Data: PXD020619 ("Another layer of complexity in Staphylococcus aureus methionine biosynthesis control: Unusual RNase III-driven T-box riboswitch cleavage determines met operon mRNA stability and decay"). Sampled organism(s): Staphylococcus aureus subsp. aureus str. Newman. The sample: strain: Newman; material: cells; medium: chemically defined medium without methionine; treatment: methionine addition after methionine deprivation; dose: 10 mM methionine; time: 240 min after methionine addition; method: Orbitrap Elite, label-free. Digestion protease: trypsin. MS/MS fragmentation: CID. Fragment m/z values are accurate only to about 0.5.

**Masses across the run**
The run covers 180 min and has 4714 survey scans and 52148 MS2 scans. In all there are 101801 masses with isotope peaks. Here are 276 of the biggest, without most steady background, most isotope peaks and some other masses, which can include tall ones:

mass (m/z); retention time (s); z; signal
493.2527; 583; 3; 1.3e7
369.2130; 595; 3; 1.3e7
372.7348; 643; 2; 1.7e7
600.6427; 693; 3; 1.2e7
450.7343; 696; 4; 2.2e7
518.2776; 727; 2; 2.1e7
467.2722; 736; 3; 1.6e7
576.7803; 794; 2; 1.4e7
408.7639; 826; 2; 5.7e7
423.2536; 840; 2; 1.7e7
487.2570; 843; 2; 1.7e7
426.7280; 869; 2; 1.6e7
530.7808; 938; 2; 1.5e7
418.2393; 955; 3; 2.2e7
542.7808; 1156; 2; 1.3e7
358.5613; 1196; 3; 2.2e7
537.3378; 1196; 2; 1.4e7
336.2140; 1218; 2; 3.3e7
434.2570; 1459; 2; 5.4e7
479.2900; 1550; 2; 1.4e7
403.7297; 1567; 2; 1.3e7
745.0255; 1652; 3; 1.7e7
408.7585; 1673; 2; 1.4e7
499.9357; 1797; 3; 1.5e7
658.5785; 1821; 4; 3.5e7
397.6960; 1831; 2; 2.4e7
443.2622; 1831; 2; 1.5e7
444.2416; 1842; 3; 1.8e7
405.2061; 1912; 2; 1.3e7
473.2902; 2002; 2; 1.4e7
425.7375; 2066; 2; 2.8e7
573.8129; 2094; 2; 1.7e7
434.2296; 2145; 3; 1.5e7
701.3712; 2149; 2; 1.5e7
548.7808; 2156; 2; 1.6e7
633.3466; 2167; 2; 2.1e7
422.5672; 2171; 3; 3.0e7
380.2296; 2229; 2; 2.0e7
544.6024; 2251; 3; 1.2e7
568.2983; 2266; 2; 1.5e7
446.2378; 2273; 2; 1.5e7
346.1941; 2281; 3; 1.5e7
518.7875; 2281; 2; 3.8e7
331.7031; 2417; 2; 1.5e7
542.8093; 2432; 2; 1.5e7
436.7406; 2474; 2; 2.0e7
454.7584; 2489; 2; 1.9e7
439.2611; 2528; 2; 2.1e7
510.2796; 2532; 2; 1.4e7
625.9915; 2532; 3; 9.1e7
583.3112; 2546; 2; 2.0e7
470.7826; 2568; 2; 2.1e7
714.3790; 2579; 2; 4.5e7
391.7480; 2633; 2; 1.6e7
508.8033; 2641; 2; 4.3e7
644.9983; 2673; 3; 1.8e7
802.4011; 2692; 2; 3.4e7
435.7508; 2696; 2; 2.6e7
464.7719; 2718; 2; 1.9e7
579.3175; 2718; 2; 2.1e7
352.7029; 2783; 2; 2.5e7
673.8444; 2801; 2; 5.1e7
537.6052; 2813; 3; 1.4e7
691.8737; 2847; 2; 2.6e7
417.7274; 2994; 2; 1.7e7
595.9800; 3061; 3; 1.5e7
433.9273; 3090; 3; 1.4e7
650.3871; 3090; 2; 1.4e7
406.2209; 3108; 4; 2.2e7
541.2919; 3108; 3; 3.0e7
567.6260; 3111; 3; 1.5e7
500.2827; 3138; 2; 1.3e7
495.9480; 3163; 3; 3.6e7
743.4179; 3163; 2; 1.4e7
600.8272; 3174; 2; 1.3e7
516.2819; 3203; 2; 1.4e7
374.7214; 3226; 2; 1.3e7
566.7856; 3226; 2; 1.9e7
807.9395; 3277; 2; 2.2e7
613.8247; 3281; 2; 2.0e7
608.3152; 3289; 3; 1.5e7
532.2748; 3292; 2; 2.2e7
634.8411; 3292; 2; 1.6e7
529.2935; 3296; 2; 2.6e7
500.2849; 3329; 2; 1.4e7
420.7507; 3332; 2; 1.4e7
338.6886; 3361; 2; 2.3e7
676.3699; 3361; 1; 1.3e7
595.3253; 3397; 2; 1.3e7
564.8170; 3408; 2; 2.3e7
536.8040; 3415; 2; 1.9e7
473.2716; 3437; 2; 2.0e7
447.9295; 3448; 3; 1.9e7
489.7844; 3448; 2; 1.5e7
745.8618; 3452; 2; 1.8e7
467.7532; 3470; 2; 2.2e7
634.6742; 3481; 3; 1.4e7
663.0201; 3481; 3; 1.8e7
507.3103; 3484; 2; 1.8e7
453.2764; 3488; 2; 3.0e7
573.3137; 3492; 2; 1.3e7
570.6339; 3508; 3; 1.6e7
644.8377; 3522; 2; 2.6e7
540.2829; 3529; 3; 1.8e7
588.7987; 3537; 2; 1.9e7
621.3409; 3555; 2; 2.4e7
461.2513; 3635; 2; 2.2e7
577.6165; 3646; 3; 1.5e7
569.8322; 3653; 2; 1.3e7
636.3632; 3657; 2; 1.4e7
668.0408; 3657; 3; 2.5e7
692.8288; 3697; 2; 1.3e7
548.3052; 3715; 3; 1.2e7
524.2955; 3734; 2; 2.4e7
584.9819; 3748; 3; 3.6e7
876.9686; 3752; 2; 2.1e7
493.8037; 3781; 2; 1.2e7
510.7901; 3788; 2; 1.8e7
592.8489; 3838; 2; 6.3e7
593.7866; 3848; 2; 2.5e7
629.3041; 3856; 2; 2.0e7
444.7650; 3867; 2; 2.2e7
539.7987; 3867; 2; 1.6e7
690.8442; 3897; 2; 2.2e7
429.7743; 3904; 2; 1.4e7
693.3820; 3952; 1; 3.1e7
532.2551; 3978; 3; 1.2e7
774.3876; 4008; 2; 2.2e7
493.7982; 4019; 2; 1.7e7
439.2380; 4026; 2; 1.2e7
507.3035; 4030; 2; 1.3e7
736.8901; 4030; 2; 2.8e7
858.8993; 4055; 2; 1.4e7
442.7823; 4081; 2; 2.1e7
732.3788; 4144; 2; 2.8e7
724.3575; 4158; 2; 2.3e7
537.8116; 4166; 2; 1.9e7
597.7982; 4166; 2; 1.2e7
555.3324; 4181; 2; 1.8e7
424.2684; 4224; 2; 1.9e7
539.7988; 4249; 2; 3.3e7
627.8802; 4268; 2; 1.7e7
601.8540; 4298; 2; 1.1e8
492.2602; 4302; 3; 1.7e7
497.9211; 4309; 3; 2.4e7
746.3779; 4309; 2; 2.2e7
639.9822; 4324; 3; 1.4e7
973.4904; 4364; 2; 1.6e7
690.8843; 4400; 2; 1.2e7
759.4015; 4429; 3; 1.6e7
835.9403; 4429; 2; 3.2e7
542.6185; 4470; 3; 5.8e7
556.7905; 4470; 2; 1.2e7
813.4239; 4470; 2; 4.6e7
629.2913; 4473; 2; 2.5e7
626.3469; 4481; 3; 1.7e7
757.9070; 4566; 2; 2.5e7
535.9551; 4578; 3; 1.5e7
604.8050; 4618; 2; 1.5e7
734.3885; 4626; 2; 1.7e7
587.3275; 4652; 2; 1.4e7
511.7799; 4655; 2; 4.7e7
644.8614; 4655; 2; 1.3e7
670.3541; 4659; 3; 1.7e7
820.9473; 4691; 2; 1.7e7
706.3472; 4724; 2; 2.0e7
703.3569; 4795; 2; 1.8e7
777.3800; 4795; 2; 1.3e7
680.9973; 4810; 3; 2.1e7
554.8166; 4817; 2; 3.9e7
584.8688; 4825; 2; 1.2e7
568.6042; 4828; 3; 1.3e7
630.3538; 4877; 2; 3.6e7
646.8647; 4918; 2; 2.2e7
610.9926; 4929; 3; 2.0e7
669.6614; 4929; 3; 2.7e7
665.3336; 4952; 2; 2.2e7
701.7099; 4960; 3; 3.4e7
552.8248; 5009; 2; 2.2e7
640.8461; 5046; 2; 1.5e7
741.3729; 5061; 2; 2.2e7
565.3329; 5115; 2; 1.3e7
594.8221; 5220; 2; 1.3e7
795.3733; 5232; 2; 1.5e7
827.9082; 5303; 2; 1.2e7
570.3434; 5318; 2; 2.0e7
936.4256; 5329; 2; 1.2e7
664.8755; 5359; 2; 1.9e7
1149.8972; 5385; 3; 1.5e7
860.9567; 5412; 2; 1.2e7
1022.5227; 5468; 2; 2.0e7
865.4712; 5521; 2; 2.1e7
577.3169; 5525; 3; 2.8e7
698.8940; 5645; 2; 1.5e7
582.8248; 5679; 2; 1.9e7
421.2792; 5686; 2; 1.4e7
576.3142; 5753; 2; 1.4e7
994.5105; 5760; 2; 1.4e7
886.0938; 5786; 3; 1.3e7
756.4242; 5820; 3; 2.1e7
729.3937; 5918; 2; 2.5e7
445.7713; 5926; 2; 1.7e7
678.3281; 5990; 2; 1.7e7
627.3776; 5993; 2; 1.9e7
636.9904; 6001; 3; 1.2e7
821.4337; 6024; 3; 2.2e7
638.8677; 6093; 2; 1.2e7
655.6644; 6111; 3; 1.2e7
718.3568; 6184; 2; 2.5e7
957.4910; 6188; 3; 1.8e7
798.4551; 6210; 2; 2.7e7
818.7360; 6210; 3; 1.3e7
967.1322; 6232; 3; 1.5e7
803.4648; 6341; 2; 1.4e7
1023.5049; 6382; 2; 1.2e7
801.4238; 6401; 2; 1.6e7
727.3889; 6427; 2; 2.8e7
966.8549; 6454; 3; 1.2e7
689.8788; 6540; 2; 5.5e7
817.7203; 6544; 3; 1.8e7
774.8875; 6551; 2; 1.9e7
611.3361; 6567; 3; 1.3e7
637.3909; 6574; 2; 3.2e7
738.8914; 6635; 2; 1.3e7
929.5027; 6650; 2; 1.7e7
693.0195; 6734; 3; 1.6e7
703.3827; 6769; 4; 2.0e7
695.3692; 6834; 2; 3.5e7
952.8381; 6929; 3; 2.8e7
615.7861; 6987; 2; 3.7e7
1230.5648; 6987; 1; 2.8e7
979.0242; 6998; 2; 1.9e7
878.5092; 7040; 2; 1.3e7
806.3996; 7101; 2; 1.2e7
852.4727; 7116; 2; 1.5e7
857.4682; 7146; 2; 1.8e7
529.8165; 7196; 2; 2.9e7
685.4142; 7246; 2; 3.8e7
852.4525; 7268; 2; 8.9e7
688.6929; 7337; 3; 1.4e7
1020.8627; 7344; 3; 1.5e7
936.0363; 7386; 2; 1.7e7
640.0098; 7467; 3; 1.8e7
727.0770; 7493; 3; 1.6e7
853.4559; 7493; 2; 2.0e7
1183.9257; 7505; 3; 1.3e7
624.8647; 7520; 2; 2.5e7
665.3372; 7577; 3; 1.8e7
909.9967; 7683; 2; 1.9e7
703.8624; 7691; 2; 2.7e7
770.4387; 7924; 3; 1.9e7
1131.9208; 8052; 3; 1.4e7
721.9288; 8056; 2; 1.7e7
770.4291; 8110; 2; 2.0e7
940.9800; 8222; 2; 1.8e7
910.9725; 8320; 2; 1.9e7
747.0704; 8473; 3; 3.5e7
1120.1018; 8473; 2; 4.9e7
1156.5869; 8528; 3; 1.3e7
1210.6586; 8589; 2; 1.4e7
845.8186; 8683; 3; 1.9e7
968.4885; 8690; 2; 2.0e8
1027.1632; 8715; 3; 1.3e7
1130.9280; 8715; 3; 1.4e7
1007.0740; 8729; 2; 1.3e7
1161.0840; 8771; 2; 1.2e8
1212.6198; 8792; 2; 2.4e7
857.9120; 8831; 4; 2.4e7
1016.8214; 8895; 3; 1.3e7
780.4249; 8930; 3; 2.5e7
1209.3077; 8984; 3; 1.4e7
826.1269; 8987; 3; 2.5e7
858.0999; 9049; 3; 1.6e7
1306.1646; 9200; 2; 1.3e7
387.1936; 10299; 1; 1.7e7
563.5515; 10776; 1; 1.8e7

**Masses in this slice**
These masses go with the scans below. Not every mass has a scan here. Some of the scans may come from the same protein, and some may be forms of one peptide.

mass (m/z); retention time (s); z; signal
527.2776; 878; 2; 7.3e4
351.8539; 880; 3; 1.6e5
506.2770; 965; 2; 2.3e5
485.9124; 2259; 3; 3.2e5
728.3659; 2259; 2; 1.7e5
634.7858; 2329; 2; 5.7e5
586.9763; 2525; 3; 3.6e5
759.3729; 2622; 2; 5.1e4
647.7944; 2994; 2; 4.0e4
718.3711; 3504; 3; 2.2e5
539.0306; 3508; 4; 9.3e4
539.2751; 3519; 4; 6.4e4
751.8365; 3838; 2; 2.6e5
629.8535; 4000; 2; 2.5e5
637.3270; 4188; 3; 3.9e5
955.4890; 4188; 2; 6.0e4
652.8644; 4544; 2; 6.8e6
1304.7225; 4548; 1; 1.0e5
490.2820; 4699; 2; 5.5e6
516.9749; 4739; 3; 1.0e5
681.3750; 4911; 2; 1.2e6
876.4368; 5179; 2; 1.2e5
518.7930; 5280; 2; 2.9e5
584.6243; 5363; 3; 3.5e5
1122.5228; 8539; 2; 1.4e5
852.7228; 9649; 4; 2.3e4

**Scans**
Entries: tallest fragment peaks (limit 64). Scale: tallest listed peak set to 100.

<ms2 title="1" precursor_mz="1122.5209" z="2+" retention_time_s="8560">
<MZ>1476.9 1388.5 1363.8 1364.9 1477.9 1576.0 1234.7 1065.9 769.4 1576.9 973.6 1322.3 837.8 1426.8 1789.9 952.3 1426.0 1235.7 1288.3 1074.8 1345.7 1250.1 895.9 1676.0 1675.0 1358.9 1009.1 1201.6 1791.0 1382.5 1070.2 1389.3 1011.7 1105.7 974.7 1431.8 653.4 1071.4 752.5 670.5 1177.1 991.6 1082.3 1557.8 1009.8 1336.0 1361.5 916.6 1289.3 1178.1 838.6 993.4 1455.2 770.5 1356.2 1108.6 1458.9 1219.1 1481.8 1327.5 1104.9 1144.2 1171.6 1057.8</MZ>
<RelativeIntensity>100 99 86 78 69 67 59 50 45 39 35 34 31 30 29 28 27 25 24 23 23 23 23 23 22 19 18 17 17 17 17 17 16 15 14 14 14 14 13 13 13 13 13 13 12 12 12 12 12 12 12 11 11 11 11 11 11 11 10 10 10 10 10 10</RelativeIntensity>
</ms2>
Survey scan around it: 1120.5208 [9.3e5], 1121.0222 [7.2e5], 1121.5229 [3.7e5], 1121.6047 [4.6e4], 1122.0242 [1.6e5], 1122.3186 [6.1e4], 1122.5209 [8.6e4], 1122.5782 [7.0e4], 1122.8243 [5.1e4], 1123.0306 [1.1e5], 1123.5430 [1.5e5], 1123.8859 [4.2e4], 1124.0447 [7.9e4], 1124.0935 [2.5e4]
Peak labels: nothing assigned
Putative peptide: unidentified

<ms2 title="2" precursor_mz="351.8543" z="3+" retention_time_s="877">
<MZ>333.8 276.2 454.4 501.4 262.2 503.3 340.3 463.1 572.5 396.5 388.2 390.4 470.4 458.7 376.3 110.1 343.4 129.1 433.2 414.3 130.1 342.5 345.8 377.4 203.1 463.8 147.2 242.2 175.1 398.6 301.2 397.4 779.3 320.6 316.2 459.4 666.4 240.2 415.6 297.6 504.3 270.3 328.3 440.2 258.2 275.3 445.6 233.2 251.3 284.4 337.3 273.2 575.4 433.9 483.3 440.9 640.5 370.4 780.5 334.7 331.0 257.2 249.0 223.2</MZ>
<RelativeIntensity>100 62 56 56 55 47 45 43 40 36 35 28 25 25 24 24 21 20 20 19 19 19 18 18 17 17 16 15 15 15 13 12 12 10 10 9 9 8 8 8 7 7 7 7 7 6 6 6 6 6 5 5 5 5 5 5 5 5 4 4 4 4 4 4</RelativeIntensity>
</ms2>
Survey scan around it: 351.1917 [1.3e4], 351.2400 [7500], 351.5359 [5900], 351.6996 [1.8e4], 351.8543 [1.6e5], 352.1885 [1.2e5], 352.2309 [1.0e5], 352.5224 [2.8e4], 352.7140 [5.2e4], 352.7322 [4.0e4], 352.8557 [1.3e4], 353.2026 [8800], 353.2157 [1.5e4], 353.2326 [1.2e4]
Peak labels: [(147.2, "y1 +K"), (275.3, "y2 +Q"), (388.2, "y3 +I"), (503.3, "y4 +D"), (640.5, "y5 +H"), (320.6, "y5++"), (458.7, "y7++ +YL"), (301.2, "b2 +HY"), (414.3, "b3 +L"), (276.2, "b4++ +H"), (666.4, "b5 +D"), (333.8, "b5++"), (779.3, "b6 +I"), (390.4, "b6++"), (454.4, "b7++ +Q"), (129.1, "y1-H2O"), (257.2, "y2-H2O"), (258.2, "y2-NH3"), (273.2, "a2"), (110.1, "immonium H"), (504.3, "y4 13C"), (780.5, "b6 13C")]
Putative peptide: HYLHDIQK - 99%
From: Uncharacterized protein (NWMN_1381, A0A0H3KGK7)

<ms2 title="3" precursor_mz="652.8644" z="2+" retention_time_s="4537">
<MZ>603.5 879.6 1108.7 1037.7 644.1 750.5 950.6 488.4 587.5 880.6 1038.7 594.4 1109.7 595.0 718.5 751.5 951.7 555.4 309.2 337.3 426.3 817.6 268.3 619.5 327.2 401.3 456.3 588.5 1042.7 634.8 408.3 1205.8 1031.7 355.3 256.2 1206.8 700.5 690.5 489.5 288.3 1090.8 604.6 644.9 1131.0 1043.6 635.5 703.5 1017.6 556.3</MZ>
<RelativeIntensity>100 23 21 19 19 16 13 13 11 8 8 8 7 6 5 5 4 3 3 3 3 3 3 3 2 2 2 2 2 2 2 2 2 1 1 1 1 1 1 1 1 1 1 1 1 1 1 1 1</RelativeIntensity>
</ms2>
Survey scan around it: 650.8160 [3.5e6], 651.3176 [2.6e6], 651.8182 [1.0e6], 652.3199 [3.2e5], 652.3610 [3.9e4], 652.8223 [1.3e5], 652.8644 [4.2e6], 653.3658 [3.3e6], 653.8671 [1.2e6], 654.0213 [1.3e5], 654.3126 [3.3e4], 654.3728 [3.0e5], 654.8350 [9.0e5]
Peak labels: [(288.3, "y2 +IR"), (401.3, "y3 +L"), (488.4, "y4 +S"), (587.5, "y5 +V"), (750.5, "y6 +Y"), (879.6, "y7 +E"), (950.6, "y8 +A"), (1037.7, "y9 +S"), (1108.7, "y10 +A"), (603.5, "y11++ +P"), (268.3, "b3 +VPA"), (426.3, "b5 +SA"), (555.4, "b6 +E"), (718.5, "b7 +Y"), (817.6, "b8 +V"), (1017.6, "b10 +SL"), (594.4, "y11-H2O++"), (337.3, "b4-H2O"), (327.2, "a4"), (644.1, "parent-H2O++"), (489.5, "y4 13C"), (556.3, "b6 13C"), (588.5, "y5 13C"), (751.5, "y6 13C"), (880.6, "y7 13C"), (951.7, "y8 13C"), (1038.7, "y9 13C"), (1109.7, "y10 13C")]
Putative peptide: VPASAEYVSLIR - 99%
From: Serine-protein kinase RsbW (rsbW, A6QIR1)

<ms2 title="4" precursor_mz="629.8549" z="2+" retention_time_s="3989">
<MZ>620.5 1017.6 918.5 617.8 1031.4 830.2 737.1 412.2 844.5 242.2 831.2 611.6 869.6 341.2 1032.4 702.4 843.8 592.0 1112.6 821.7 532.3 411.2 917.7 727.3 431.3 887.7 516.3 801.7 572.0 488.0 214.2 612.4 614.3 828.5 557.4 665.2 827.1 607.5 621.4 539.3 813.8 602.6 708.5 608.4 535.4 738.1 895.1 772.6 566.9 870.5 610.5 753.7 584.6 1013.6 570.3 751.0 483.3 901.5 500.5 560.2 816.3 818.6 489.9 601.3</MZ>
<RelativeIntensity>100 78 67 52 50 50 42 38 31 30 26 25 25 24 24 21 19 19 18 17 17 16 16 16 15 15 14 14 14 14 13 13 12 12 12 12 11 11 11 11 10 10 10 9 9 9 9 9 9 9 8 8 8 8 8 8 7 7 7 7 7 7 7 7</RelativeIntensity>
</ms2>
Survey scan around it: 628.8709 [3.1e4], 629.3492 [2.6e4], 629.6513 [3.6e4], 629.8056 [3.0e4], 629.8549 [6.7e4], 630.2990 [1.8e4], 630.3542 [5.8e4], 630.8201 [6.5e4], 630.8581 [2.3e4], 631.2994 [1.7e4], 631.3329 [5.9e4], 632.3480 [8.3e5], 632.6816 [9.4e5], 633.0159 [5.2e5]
Peak labels: [(431.3, "y4"), (532.3, "y5 +T"), (702.4, "y7 +AV"), (918.5, "y9 +SE"), (1017.6, "y10 +V"), (242.2, "b2 +(cam)-IA"), (341.2, "b3 +V"), (557.4, "b5 +SE"), (727.3, "b7 +AV"), (828.5, "b8 +T"), (1013.6, "b10 +NA"), (1112.6, "b11 +V"), (614.3, "y6-NH3"), (901.5, "y9-NH3"), (500.5, "y10-H2O++"), (539.3, "b5-H2O"), (214.2, "a2"), (620.5, "parent-H2O++")]
Putative peptide: (cam)-IAVSEAVTNAVK - 60%
From: Serine-protein kinase RsbW (rsbW, A6QIR1), if the peptide is right

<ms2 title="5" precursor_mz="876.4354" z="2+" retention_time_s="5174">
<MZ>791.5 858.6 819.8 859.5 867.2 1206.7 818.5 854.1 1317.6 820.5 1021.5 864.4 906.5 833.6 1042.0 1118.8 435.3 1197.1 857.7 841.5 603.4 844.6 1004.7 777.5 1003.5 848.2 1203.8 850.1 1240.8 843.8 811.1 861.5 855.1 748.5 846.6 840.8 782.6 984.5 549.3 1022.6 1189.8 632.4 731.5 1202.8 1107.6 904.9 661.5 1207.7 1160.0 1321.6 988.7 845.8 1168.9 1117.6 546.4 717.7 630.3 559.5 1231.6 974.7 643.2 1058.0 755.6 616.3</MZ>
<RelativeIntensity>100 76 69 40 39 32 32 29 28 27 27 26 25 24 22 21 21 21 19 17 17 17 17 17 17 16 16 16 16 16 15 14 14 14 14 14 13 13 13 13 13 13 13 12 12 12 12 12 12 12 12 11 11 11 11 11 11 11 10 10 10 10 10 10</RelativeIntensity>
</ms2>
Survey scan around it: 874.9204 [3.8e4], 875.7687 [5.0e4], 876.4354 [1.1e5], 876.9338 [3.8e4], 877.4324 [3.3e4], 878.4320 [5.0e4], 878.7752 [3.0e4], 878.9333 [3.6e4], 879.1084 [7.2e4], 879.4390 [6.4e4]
Peak labels: [(435.3, "y3 +FLR"), (777.5, "y6 +NID"), (906.5, "y7 +E"), (1021.5, "y8 +D"), (1206.7, "y9 +K(cam)"), (1321.6, "y10 +D"), (661.5, "y10++"), (791.5, "y12++ +PY"), (819.8, "y13++ +G"), (546.4, "b5"), (731.5, "b6 +K(cam)"), (846.6, "b7 +D"), (1317.6, "b11"), (1003.5, "y8-H2O"), (867.2, "parent-H2O++"), (1022.6, "y8 13C"), (1207.7, "y9 13C")]
Putative peptide: IGPYDK(cam)DENIDFLR - 75%
From: Serine-protein kinase RsbW (rsbW, A6QIR1), if the peptide is right

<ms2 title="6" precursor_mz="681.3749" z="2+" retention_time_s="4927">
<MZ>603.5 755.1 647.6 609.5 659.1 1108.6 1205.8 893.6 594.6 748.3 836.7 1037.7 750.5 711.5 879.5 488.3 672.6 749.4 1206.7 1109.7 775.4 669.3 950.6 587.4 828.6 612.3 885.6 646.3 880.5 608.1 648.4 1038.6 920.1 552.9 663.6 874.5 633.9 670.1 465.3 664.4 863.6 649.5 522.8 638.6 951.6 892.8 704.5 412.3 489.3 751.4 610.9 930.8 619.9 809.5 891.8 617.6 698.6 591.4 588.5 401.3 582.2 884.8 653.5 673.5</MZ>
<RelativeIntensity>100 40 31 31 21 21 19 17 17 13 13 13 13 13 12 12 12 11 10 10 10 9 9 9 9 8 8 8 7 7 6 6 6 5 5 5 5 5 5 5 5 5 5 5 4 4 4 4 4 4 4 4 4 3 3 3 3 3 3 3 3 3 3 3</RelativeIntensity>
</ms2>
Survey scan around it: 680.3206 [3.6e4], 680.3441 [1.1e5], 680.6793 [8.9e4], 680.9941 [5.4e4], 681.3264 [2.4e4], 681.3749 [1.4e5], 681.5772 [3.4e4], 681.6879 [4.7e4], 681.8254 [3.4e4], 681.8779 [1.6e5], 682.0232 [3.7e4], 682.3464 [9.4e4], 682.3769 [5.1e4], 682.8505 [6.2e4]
Against scan 3, this peptide measures about 57.02 Da heavier. Recurring here: that scan's y4, y5, y6, y7, y8, y9, y10 and y11++. Moved by the same mass: scan 3's b6 to 612.3, b7 to 775.4, b8 to 874.5.
Peak labels: [(401.3, "y3 +LIR"), (488.3, "y4 +S"), (587.4, "y5 +V"), (750.5, "y6 +Y"), (879.5, "y7 +E"), (950.6, "y8 +A"), (1037.7, "y9 +S"), (1108.6, "y10 +A"), (1205.8, "y11 +P"), (603.5, "y11++"), (412.3, "b4"), (612.3, "b6 +AE"), (775.4, "b7 +Y"), (874.5, "b8 +V"), (465.3, "b5-H2O"), (672.6, "parent-H2O++"), (489.3, "y4 13C"), (588.5, "y5 13C"), (751.4, "y6 13C"), (880.5, "y7 13C"), (951.6, "y8 13C"), (1038.6, "y9 13C"), (1109.7, "y10 13C"), (1206.7, "y11 13C")]
Putative peptide: (cam)-VPASAEYVSLIR - 90%
From: Serine-protein kinase RsbW (rsbW, A6QIR1)

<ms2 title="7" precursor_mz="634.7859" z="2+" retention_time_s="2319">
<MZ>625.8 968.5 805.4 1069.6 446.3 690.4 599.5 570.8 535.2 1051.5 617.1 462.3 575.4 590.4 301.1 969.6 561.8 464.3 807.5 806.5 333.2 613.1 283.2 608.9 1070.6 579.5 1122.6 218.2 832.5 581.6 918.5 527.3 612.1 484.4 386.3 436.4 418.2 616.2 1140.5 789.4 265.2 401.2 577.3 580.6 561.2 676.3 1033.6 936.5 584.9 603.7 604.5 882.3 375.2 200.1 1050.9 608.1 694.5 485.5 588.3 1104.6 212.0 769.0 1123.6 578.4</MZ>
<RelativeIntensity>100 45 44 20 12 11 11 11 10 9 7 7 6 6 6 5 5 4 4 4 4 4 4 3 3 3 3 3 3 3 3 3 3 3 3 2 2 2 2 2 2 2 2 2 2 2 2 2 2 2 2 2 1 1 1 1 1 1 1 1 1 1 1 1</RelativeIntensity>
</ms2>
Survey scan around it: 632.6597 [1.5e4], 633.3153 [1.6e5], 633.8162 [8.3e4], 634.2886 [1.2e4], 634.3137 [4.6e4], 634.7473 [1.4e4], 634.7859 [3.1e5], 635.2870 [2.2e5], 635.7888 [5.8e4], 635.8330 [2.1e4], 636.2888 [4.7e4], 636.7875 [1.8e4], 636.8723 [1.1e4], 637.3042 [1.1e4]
Peak labels: [(218.2, "y2 +AK"), (333.2, "y3 +D"), (462.3, "y4 +E"), (575.4, "y5 +I"), (690.4, "y6 +D"), (805.4, "y7 +D"), (968.5, "y8 +Y"), (1069.6, "y9 +T"), (535.2, "y9++"), (1140.5, "y10 +A"), (570.8, "y10++"), (599.5, "y11++ +G"), (301.1, "b4"), (464.3, "b5 +Y"), (807.5, "b8 +DDI"), (283.2, "b4-H2O"), (446.3, "b5-H2O"), (918.5, "b9-H2O"), (436.4, "a5"), (1051.5, "b10 or y9-H2O"), (625.8, "parent-H2O++"), (806.5, "y7 13C"), (969.6, "y8 13C"), (1070.6, "y9 13C")]
Putative peptide: AGATYDDIEDAK - 99%
From: Serine-protein kinase RsbW (rsbW, A6QIR1)

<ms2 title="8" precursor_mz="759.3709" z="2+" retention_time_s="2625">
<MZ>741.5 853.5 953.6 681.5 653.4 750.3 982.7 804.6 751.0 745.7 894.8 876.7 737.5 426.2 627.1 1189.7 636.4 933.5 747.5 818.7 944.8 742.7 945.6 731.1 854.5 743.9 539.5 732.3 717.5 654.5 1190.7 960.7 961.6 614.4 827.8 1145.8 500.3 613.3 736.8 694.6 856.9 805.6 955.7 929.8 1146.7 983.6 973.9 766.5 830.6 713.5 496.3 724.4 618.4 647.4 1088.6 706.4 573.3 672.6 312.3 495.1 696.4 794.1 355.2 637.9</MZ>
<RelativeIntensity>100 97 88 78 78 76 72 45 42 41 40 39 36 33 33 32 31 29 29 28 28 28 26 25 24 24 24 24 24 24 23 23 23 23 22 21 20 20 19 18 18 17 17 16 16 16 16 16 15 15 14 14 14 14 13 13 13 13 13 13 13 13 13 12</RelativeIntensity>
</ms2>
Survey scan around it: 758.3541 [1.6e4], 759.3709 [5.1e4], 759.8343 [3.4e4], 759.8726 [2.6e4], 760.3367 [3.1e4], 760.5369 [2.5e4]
Peak labels: [(312.3, "y2 +HR"), (426.2, "y3 +N"), (539.5, "y4 +I"), (653.4, "y5 +N"), (766.5, "y6 +I"), (853.5, "y7 +S"), (982.7, "y8 +E"), (1145.8, "y9 +Y"), (573.3, "y9++"), (637.9, "y10++ +E"), (681.5, "y11++ +S"), (731.1, "y12++ +V"), (355.2, "b4-H2O"), (647.4, "b6-H2O"), (750.3, "parent-H2O++"), (654.5, "y5 13C"), (854.5, "y7 13C"), (983.6, "y8 13C"), (1146.7, "y9 13C")]
Putative peptide: GVSEYESININHR - 99%
From: Uncharacterized protein (NWMN_1381, A0A0H3KGK7)

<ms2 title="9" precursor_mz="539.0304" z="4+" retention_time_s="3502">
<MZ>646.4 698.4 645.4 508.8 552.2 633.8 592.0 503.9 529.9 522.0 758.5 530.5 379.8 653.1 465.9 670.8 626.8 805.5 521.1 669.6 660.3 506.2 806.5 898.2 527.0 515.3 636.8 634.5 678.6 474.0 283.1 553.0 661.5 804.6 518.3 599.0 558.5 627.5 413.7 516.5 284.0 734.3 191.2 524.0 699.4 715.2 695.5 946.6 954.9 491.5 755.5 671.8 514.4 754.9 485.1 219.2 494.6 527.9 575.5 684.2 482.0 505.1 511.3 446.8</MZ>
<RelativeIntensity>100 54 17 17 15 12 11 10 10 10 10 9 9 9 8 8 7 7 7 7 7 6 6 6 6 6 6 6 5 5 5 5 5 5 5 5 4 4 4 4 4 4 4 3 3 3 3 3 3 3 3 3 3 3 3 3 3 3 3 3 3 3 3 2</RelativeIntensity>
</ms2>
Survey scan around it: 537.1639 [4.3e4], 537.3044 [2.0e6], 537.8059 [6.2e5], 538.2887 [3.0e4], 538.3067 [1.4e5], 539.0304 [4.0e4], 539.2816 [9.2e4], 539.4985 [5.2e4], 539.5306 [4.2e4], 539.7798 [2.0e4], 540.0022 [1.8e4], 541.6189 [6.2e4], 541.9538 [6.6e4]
Peak labels: [(558.5, "y5"), (645.4, "y6 +S"), (758.5, "y7 +I"), (379.8, "y7++"), (552.2, "b10++"), (633.8, "b11++ +Y"), (698.4, "b12++ +E"), (465.9, "b12+++"), (754.9, "b13++ +I"), (503.9, "b13+++")]
Putative peptide: SSLHHQALNDYEISQAIVK - 99%
From: Uncharacterized protein (NWMN_1381, A0A0H3KGK7)

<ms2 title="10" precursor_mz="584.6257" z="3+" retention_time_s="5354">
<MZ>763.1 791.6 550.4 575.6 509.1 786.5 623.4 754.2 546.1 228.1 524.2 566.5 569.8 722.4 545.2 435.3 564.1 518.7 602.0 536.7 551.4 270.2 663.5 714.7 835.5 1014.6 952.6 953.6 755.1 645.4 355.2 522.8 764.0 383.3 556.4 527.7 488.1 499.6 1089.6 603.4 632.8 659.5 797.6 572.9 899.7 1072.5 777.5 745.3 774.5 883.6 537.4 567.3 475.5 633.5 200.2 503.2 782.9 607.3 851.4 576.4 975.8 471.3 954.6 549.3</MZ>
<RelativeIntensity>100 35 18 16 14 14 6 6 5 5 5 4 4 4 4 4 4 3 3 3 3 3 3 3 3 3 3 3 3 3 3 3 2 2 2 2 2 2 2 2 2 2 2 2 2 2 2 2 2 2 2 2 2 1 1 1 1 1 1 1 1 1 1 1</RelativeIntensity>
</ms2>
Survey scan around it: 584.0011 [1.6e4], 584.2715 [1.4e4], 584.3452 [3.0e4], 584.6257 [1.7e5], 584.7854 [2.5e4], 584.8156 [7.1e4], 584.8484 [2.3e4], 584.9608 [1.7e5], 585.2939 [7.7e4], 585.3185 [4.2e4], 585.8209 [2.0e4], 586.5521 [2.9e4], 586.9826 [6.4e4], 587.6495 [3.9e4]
Peak labels: [(435.3, "y3 +FLR"), (550.4, "y4 +D"), (663.5, "y5 +I"), (575.6, "y9++"), (632.8, "y10++ +D"), (763.1, "y12++ +PY"), (509.1, "y12+++"), (791.6, "y13++ +G"), (228.1, "b2 +(cam)-IG"), (603.4, "b5 +PYD"), (1089.6, "b9"), (602.0, "b10++ +I"), (645.4, "y5-H2O"), (551.4, "y4 13C")]
Putative peptide: (cam)-IGPYDKDENIDFLR - 85%
From: Serine-protein kinase RsbW (rsbW, A6QIR1)

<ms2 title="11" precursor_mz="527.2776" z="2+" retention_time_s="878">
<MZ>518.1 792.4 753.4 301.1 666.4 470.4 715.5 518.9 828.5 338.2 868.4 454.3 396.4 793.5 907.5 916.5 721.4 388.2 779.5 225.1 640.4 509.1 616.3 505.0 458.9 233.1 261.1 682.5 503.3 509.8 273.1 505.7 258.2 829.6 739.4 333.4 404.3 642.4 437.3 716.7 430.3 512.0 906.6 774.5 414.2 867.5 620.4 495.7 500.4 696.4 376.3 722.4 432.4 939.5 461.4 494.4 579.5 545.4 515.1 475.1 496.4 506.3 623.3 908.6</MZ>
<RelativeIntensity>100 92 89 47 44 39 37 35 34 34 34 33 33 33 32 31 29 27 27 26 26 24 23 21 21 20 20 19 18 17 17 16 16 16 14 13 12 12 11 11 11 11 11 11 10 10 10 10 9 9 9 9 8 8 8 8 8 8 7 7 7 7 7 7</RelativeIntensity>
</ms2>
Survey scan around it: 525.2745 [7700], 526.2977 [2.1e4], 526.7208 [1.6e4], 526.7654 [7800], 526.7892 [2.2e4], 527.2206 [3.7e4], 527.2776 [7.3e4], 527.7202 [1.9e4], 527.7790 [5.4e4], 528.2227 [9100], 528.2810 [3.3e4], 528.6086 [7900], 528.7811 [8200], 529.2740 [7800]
The same neutral mass as scan 2, at another charge and at about the same time. The peaks in common include that scan's b3, b5, b6, b7++, y3, y4, y5 and y7++.
Peak labels: [(388.2, "y3 +IQK"), (503.3, "y4 +D"), (640.4, "y5 +H"), (753.4, "y6 +L"), (916.5, "y7 +Y"), (458.9, "y7++"), (301.1, "b2 +HY"), (414.2, "b3 +L"), (666.4, "b5 +HD"), (779.5, "b6 +I"), (907.5, "b7 +Q"), (454.3, "b7++"), (258.2, "y2-NH3"), (623.3, "y5-NH3"), (273.1, "a2"), (518.1, "parent-H2O++"), (908.6, "b7 13C")]
Putative peptide: HYLHDIQK - 99%
From: Uncharacterized protein (NWMN_1381, A0A0H3KGK7)

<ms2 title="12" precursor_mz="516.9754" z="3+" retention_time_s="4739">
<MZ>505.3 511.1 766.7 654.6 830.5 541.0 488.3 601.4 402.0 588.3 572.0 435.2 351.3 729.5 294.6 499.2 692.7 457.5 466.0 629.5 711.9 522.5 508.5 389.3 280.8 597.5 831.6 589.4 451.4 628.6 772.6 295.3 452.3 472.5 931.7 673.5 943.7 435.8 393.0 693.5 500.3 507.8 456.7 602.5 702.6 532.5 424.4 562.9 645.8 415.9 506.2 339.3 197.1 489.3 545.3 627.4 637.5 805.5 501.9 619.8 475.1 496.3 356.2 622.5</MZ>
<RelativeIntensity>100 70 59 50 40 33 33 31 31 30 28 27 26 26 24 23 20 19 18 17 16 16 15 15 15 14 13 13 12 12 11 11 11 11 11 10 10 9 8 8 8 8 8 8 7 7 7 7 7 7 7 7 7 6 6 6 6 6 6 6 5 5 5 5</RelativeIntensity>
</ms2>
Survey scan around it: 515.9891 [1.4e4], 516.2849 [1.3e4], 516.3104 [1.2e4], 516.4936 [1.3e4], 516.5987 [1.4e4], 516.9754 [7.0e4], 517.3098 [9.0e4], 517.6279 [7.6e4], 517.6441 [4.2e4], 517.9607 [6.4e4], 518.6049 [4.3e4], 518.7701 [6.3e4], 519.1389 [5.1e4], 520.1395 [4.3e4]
Peak labels: [(389.3, "y3 +IEK"), (488.3, "y4 +V"), (601.4, "y5 +I"), (729.5, "y6 +Q"), (830.5, "y7 +T"), (415.9, "y7++"), (943.7, "y8 +I"), (472.5, "y8++"), (541.0, "y9++ +H"), (597.5, "y10++ +I"), (654.6, "y11++ +N"), (356.2, "b3 +QIN"), (637.5, "b11++"), (339.3, "b3-NH3"), (588.3, "b5-H2O"), (351.3, "b6-H2O++"), (466.0, "b8-H2O++"), (522.5, "b9-H2O++"), (572.0, "b10-H2O++"), (628.6, "b11-H2O++"), (511.1, "parent-H2O+++"), (489.3, "y4 13C"), (602.5, "y5 13C"), (831.6, "y7 13C")]
Putative peptide: QINIHITQIVIEK - 99%
From: Uncharacterized protein (NWMN_1430, A0A0H3KGP0)

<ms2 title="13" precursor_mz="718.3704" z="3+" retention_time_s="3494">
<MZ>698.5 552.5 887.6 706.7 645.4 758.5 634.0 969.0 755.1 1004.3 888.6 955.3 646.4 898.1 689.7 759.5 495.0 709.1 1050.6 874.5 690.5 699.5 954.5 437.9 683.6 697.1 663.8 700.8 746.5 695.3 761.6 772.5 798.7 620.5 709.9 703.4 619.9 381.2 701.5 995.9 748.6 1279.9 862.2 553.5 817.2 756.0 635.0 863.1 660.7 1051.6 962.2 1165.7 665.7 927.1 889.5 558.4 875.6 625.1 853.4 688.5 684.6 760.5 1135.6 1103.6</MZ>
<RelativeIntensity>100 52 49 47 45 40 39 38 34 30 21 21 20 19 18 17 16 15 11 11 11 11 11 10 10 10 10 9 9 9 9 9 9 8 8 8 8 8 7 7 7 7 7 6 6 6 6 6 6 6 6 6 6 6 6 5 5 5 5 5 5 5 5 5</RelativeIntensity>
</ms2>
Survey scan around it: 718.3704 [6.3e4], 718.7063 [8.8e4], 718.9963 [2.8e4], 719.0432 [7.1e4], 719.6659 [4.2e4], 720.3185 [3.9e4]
Same neutral mass as scan 9, at another charge and at about the same time. Shared peaks include that scan's b10++, b11++, b12++, b13++, y5, y6 and y7.
Peak labels: [(558.4, "y5"), (645.4, "y6 +S"), (758.5, "y7 +I"), (887.6, "y8 +E"), (1050.6, "y9 +Y"), (1165.7, "y10 +D"), (697.1, "y12++ +LN"), (381.2, "b7++"), (874.5, "b8 +L"), (437.9, "b8++"), (495.0, "b9++ +N"), (1103.6, "b10 +D"), (552.5, "b10++"), (634.0, "b11++ +Y"), (698.5, "b12++ +E"), (755.1, "b13++ +I"), (798.7, "b14++ +S"), (898.1, "b16++ +QA"), (954.5, "b17++ +I"), (1004.3, "b18++ +V"), (853.4, "b15-H2O++"), (689.7, "y18+++ or b12-H2O++"), (646.4, "y6 13C"), (759.5, "y7 13C"), (875.6, "b8 13C"), (888.6, "y8 13C"), (1051.6, "y9 13C")]
Putative peptide: SSLHHQALNDYEISQAIVK - 99%
From: Uncharacterized protein (NWMN_1381, A0A0H3KGK7)

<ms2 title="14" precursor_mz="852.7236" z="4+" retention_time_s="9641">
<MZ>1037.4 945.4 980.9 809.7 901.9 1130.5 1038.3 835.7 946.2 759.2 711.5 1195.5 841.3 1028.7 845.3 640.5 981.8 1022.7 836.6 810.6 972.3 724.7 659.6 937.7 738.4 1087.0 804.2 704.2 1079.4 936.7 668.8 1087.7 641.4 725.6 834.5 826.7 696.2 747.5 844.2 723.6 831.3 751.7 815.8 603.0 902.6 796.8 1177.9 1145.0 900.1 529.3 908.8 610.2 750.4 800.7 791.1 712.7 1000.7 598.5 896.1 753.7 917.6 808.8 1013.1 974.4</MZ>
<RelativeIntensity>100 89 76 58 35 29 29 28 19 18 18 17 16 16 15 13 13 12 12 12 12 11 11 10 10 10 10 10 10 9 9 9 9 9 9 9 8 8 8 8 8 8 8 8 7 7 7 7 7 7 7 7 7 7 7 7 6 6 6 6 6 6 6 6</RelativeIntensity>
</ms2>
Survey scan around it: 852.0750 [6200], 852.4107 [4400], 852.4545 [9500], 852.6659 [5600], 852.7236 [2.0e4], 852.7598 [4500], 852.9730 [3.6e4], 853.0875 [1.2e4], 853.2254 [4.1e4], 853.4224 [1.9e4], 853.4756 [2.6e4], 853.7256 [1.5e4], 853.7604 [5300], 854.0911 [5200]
Peak labels: [(902.6, "y8"), (759.2, "y14++"), (809.7, "y15++ +T"), (845.3, "y16++ +A"), (901.9, "y17++ +I"), (945.4, "y18++ +S"), (980.9, "y19++ +A"), (1037.4, "y20++ +I"), (1087.0, "y21++ +V"), (1130.5, "y22++ +S"), (640.5, "b6"), (711.5, "b7 +A"), (808.8, "b8 +P"), (937.7, "b9 +E"), (668.8, "b13++"), (804.2, "b16++ +IAS"), (896.1, "b18++ +IA"), (712.7, "b7 13C")]
Putative peptide: LGKVEIAPEVLSVIASIATSEVEGITGHFAELK - 99%
From: Uncharacterized protein (NWMN_1430, A0A0H3KGP0)

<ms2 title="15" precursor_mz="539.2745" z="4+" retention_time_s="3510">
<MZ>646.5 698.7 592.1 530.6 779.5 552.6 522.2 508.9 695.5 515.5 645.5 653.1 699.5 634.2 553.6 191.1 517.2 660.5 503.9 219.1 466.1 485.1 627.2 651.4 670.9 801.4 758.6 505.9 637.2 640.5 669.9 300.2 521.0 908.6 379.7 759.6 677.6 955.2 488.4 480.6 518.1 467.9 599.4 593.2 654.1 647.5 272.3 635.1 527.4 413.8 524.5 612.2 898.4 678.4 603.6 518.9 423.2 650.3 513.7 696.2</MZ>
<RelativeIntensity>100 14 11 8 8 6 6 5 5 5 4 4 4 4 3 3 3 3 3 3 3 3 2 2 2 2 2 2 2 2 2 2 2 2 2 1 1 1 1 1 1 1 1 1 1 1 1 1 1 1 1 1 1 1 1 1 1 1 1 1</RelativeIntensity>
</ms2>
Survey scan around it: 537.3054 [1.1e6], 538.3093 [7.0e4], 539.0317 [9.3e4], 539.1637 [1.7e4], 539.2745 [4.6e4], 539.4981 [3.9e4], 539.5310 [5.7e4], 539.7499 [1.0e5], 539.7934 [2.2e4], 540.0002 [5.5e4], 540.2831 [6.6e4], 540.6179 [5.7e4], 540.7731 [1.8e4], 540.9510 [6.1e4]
Peak labels: [(645.5, "y6"), (758.6, "y7 +I"), (698.7, "b12++")]
Putative peptide: SSLHHQALN(deam)DYEISQAIVK - 45%; alternatively SSLHHQ(deam)ALNDYEISQAIVK - 35%
From: Uncharacterized protein (NWMN_1381, A0A0H3KGK7), if the peptide is right

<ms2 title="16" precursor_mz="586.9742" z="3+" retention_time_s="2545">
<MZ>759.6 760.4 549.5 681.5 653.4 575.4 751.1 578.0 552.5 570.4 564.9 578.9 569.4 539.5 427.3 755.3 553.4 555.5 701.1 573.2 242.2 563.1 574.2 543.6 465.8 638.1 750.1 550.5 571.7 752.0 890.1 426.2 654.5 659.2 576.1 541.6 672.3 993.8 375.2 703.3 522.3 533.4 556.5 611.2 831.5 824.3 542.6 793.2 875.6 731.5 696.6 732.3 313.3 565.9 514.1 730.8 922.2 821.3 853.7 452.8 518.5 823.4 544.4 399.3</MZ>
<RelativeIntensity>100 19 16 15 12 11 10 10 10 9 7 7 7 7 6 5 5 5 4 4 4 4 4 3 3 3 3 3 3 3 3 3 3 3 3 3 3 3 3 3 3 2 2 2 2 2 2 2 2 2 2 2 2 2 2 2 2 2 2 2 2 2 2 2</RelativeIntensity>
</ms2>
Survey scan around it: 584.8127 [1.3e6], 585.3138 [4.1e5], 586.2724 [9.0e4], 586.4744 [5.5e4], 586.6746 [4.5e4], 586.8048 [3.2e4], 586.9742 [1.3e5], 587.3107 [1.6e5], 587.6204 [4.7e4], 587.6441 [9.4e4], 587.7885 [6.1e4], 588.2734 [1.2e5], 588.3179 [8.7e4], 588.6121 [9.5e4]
Relative to scan 8, this peptide measures about 241.17 Da heavier. Shared peaks include that scan's y3, y5 and y11++.
Peak labels: [(426.2, "y3 +NHR"), (653.4, "y5 +NI"), (427.3, "y7++ +SI"), (681.5, "y11++"), (759.6, "y13++ +GV"), (549.5, "y14+++ +K"), (242.2, "b2 +LK"), (522.3, "y4-NH3"), (654.5, "y5 13C")]
Putative peptide: LKGVSEYESININHR - 99%
From: Uncharacterized protein (NWMN_1381, A0A0H3KGK7)

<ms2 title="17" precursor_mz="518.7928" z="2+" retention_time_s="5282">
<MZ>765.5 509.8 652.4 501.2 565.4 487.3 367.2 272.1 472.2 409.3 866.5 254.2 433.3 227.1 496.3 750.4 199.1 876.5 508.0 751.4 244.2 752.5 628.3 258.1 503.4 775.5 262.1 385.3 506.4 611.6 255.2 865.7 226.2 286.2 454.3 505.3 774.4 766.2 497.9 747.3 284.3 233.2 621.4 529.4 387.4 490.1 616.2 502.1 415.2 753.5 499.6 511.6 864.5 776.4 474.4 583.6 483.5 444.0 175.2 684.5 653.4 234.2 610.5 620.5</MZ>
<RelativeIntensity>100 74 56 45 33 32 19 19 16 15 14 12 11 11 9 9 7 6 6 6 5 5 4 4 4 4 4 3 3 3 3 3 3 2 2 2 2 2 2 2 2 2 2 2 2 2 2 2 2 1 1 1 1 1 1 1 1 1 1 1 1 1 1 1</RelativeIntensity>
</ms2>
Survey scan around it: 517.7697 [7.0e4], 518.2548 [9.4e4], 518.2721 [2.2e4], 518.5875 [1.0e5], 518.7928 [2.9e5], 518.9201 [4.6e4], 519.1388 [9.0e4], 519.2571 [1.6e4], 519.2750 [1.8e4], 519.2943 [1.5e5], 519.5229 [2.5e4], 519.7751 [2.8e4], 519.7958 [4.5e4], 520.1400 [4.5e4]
Peak labels: [(262.1, "y2 +SR"), (409.3, "y3 +F"), (565.4, "y5 +GV"), (652.4, "y6 +S"), (765.5, "y7 +L"), (866.5, "y8 +T"), (272.1, "b2 +(cam)-LT"), (385.3, "b3 +L"), (472.2, "b4 +S"), (628.3, "b6 +GV"), (775.5, "b7 +F"), (254.2, "b2-H2O"), (367.2, "b3-H2O"), (454.3, "b4-H2O"), (509.8, "parent-H2O++"), (653.4, "y6 13C"), (776.4, "b7 13C")]
Putative peptide: (cam)-LTLSGVFSR - 80%
From: Serine-protein kinase RsbW (rsbW, A6QIR1), if the peptide is right

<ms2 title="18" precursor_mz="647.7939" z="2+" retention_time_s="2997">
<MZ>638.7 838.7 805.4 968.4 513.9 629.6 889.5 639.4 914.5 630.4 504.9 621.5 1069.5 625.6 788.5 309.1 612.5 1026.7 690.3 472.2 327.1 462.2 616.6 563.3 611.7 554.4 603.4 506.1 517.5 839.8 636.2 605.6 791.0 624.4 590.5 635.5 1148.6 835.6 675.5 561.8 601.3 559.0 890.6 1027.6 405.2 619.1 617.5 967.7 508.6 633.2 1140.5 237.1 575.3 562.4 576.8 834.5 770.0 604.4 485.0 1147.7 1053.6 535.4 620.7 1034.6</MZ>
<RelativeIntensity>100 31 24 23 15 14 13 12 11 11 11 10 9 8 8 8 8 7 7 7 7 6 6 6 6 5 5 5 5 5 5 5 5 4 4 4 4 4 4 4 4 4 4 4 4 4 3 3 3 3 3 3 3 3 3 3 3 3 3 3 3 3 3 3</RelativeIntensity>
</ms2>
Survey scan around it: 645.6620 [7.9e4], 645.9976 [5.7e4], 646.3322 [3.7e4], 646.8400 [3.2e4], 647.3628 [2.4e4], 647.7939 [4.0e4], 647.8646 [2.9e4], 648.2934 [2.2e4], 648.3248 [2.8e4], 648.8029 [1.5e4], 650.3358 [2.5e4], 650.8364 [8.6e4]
Relative to scan 7, the neutral mass is about 26.02 Da heavier. Shared peaks include that scan's y5, y6, y7, y8, y9 and y10. Shifted by that mass: scan 7's b4 to 327.1.
Peak labels: [(575.3, "y5"), (690.3, "y6 +D"), (805.4, "y7 +D"), (968.4, "y8 +Y"), (1069.5, "y9 +T"), (1140.5, "y10 +A"), (327.1, "b4"), (1148.6, "b11"), (309.1, "b4-H2O"), (472.2, "b5-H2O"), (638.7, "parent-H2O++")]
Putative peptide: (+26)-AGATYDDIEDAK - 75%
From: Serine-protein kinase RsbW (rsbW, A6QIR1), if the peptide is right

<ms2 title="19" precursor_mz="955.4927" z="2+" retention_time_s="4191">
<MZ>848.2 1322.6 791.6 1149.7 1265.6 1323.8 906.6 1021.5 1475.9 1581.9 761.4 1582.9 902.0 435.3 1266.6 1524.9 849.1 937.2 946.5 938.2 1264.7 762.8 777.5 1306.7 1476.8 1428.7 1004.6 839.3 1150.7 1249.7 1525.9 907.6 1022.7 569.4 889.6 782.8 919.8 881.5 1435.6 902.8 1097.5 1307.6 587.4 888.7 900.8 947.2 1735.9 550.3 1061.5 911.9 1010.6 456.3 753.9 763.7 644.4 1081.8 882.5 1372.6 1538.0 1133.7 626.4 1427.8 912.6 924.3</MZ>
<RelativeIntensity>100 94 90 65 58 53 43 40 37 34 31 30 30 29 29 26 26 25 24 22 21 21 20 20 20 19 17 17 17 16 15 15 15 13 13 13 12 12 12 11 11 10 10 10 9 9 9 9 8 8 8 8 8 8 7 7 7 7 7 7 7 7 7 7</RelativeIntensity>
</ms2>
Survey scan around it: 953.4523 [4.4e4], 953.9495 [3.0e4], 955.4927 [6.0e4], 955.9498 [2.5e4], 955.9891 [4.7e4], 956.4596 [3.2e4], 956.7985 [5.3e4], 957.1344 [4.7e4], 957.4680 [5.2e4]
Compared with scan 10, the neutral mass is about 158.12 Da heavier. Recurring here: scan 10's y3, y4 and y13++. Shifted by that mass: that scan's b5 to 761.4 (b7 here).
Peak labels: [(435.3, "y3 +FLR"), (550.3, "y4 +D"), (777.5, "y6 +NI"), (906.6, "y7 +E"), (1021.5, "y8 +D"), (1149.7, "y9 +K"), (1264.7, "y10 +D"), (1427.8, "y11 +Y"), (1524.9, "y12 +P"), (1581.9, "y13 +G"), (791.6, "y13++"), (848.2, "y14++ +I"), (911.9, "y15++ +K"), (761.4, "b7"), (889.6, "b8 +K"), (1004.6, "b9 +D"), (1133.7, "b10 +E"), (1475.9, "b13 +NID"), (1735.9, "b15 +FL"), (888.7, "y7-H2O"), (753.9, "y12-H2O++"), (946.5, "parent-H2O++"), (907.6, "y7 13C"), (1022.7, "y8 13C"), (1150.7, "y9 13C"), (1476.8, "b13 13C"), (1525.9, "y12 13C"), (1582.9, "y13 13C")]
Putative peptide: SKIGPYDKDENIDFLR - 90%
From: Serine-protein kinase RsbW (rsbW, A6QIR1)

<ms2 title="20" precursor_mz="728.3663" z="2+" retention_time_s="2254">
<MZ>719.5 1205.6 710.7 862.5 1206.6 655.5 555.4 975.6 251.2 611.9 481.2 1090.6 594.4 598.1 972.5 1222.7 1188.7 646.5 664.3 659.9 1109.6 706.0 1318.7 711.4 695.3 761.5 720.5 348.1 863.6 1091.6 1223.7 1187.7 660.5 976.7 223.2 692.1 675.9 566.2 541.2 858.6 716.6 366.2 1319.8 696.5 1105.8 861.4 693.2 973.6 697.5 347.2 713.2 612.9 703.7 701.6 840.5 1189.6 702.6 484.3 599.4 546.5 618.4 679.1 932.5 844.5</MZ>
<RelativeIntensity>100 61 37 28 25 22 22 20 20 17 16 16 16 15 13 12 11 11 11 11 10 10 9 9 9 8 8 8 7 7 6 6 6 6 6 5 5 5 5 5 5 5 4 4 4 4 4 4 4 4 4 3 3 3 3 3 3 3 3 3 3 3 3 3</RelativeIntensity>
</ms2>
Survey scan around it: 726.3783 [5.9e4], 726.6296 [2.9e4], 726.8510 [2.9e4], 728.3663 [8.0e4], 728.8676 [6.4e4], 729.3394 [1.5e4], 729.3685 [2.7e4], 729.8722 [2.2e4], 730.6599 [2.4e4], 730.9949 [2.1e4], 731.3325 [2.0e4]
Peak labels: [(347.2, "y3 +LSK"), (484.3, "y4 +H"), (761.5, "y6 +YN"), (862.5, "y7 +T"), (975.6, "y8 +I"), (1090.6, "y9 +D"), (1205.6, "y10 +D"), (1318.7, "y11 +L"), (659.9, "y11++"), (251.2, "b2 +HL"), (366.2, "b3 +D"), (481.2, "b4 +D"), (594.4, "b5 +I"), (695.3, "b6 +T"), (858.6, "b7 +Y"), (972.5, "b8 +N"), (1109.6, "b9 +H"), (555.4, "b9++"), (1222.7, "b10 +L"), (611.9, "b10++"), (655.5, "b11++ +S"), (844.5, "y7-H2O"), (1187.7, "y10-H2O"), (1188.7, "y10-NH3"), (348.1, "b3-H2O"), (840.5, "b7-H2O"), (223.2, "a2"), (719.5, "parent-H2O++"), (863.6, "y7 13C"), (973.6, "b8 13C"), (976.7, "y8 13C"), (1189.6, "y10-NH3 13C"), (1206.6, "y10 13C"), (1223.7, "b10 13C"), (1319.8, "y11 13C")]
Putative peptide: HLDDITYNHLSK - 99%
From: Uncharacterized protein (NWMN_1381, A0A0H3KGK7)

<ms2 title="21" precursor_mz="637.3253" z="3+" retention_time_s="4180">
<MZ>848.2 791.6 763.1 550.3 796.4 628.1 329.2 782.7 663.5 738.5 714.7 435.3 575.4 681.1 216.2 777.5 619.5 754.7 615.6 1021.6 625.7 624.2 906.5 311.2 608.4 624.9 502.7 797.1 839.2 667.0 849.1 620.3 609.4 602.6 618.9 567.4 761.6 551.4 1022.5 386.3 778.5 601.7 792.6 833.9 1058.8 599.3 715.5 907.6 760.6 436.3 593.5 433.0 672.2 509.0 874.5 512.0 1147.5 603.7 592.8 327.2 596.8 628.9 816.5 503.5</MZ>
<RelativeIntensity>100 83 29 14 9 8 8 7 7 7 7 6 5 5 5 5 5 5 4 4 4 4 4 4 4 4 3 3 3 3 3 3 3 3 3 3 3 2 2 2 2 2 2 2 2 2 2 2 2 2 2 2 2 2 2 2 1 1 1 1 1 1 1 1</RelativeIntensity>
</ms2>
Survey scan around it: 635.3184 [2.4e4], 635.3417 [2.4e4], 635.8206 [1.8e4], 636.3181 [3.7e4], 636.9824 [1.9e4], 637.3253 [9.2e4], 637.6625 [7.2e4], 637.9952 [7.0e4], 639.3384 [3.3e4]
Same neutral mass as scan 19, in a different charge state and at about the same time. Recurring here: that scan's b7, y3, y4, y6, y7, y8, y13++ and y14++.
Peak labels: [(435.3, "y3 +FLR"), (550.3, "y4 +D"), (663.5, "y5 +I"), (777.5, "y6 +N"), (906.5, "y7 +E"), (1021.6, "y8 +D"), (575.4, "y9++ +K"), (763.1, "y12++ +PYD"), (791.6, "y13++ +G"), (848.2, "y14++ +I"), (216.2, "b2 +SK"), (329.2, "b3 +I"), (386.3, "b4 +G"), (761.6, "b7 +PYD"), (567.4, "b10++ +KDE"), (681.1, "b12++ +NI"), (738.5, "b13++ +D"), (311.2, "b3-H2O"), (436.3, "y3 13C"), (551.4, "y4 13C"), (778.5, "y6 13C"), (907.6, "y7 13C"), (1022.5, "y8 13C")]
Putative peptide: SKIGPYDKDENIDFLR - 99%
From: Serine-protein kinase RsbW (rsbW, A6QIR1)

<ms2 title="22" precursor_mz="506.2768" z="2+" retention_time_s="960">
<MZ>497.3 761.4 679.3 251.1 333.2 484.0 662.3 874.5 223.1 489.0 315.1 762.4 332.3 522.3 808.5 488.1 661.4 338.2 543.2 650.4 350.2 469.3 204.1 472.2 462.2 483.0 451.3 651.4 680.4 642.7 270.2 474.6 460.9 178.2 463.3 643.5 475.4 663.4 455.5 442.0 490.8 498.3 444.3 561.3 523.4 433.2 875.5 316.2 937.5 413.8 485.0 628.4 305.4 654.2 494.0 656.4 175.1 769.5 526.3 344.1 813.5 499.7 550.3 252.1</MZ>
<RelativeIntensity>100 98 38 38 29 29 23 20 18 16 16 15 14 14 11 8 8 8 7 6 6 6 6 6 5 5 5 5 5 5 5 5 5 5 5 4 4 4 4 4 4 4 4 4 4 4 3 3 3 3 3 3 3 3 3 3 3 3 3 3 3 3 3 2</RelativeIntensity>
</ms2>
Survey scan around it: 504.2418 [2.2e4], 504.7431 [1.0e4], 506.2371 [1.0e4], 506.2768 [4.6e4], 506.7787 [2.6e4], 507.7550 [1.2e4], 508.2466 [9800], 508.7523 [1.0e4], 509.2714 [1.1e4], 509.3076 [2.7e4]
Peak labels: nothing assigned
Putative peptide: no peptide assigned

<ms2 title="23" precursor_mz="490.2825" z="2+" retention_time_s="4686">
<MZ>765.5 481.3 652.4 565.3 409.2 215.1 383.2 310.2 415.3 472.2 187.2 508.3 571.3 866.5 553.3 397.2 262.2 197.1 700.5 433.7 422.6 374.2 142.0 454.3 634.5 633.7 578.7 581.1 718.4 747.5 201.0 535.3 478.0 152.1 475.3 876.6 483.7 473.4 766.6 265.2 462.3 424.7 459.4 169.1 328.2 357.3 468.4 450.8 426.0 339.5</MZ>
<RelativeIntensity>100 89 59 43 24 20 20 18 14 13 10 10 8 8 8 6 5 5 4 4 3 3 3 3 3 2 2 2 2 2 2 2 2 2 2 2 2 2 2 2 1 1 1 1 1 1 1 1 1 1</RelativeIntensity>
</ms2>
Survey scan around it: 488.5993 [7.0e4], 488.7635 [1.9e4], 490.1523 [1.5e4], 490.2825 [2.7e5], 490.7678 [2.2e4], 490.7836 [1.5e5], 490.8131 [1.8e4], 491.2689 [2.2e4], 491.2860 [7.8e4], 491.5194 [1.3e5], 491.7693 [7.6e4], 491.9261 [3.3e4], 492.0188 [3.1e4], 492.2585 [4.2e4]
Peak labels: [(262.2, "y2 +SR"), (409.2, "y3 +F"), (508.3, "y4 +V"), (565.3, "y5 +G"), (652.4, "y6 +S"), (765.5, "y7 +L"), (383.2, "y7++"), (866.5, "y8 +T"), (433.7, "y8++"), (215.1, "b2 +LT"), (415.3, "b4 +LS"), (472.2, "b5 +G"), (571.3, "b6 +V"), (718.4, "b7 +F"), (634.5, "y6-H2O"), (747.5, "y7-H2O"), (374.2, "y7-H2O++"), (197.1, "b2-H2O"), (310.2, "b3-H2O"), (397.2, "b4-H2O"), (454.3, "b5-H2O"), (553.3, "b6-H2O"), (700.5, "b7-H2O"), (187.2, "a2"), (481.3, "parent-H2O++"), (473.4, "b5 13C"), (766.6, "y7 13C")]
Putative peptide: LTLSGVFSR - 99%
From: Serine-protein kinase RsbW (rsbW, A6QIR1)

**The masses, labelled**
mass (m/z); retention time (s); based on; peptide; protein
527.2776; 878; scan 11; HYLHDIQK; Uncharacterized protein (A0A0H3KGK7)
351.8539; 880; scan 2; HYLHDIQK; Uncharacterized protein (A0A0H3KGK7)
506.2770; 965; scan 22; unknown; -
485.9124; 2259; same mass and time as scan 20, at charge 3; HLDDITYNHLSK; Uncharacterized protein (A0A0H3KGK7)
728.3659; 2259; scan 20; HLDDITYNHLSK; Uncharacterized protein (A0A0H3KGK7)
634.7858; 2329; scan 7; AGATYDDIEDAK; rsbW
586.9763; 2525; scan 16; LKGVSEYESININHR; Uncharacterized protein (A0A0H3KGK7)
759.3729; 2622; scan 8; GVSEYESININHR; Uncharacterized protein (A0A0H3KGK7)
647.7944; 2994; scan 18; (+26)-AGATYDDIEDAK (uncertain); rsbW, if the peptide is right
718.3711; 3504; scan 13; SSLHHQALNDYEISQAIVK; Uncharacterized protein (A0A0H3KGK7)
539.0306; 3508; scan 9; SSLHHQALNDYEISQAIVK; Uncharacterized protein (A0A0H3KGK7)
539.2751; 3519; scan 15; SSLHHQALN(deam)DYEISQAIVK (only a guess); Uncharacterized protein (A0A0H3KGK7), if the peptide is right
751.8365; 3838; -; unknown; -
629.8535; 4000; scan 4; (cam)-IAVSEAVTNAVK (uncertain); rsbW, if the peptide is right
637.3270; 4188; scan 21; SKIGPYDKDENIDFLR; rsbW
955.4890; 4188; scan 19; SKIGPYDKDENIDFLR; rsbW
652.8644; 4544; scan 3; VPASAEYVSLIR; rsbW
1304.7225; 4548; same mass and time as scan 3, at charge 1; VPASAEYVSLIR; rsbW
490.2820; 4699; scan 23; LTLSGVFSR; rsbW
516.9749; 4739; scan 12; QINIHITQIVIEK; Uncharacterized protein (A0A0H3KGP0)
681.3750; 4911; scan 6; (cam)-VPASAEYVSLIR; rsbW
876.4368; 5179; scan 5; IGPYDK(cam)DENIDFLR (uncertain); rsbW, if the peptide is right
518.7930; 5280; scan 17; (cam)-LTLSGVFSR (uncertain); rsbW, if the peptide is right
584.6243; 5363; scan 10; (cam)-IGPYDKDENIDFLR; rsbW
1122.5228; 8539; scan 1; unknown; -
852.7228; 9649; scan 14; LGKVEIAPEVLSVIASIATSEVEGITGHFAELK; Uncharacterized protein (A0A0H3KGP0)

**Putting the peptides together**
- Scans 2, 8, 9, 11, 13, 16 and 20: 5 peptides of Uncharacterized protein (NWMN_1381, A0A0H3KGK7). These scans cover residues 16-30, 57-68, 109-127 and 175-182 of its 190 residues. Scan 15 may belong here too.
- Scans 3, 6, 7, 10, 19, 21 and 23: 5 peptides of Serine-protein kinase RsbW (rsbW, A6QIR1). These scans cover residues 12-44 and 97-112 of its 159 residues. Scans 4, 5, 17 and 18 may belong here too.
- Scans 12 and 14: 2 peptides of Uncharacterized protein (NWMN_1430, A0A0H3KGP0). These scans cover residues 12-44 and 108-120 of its 120 residues.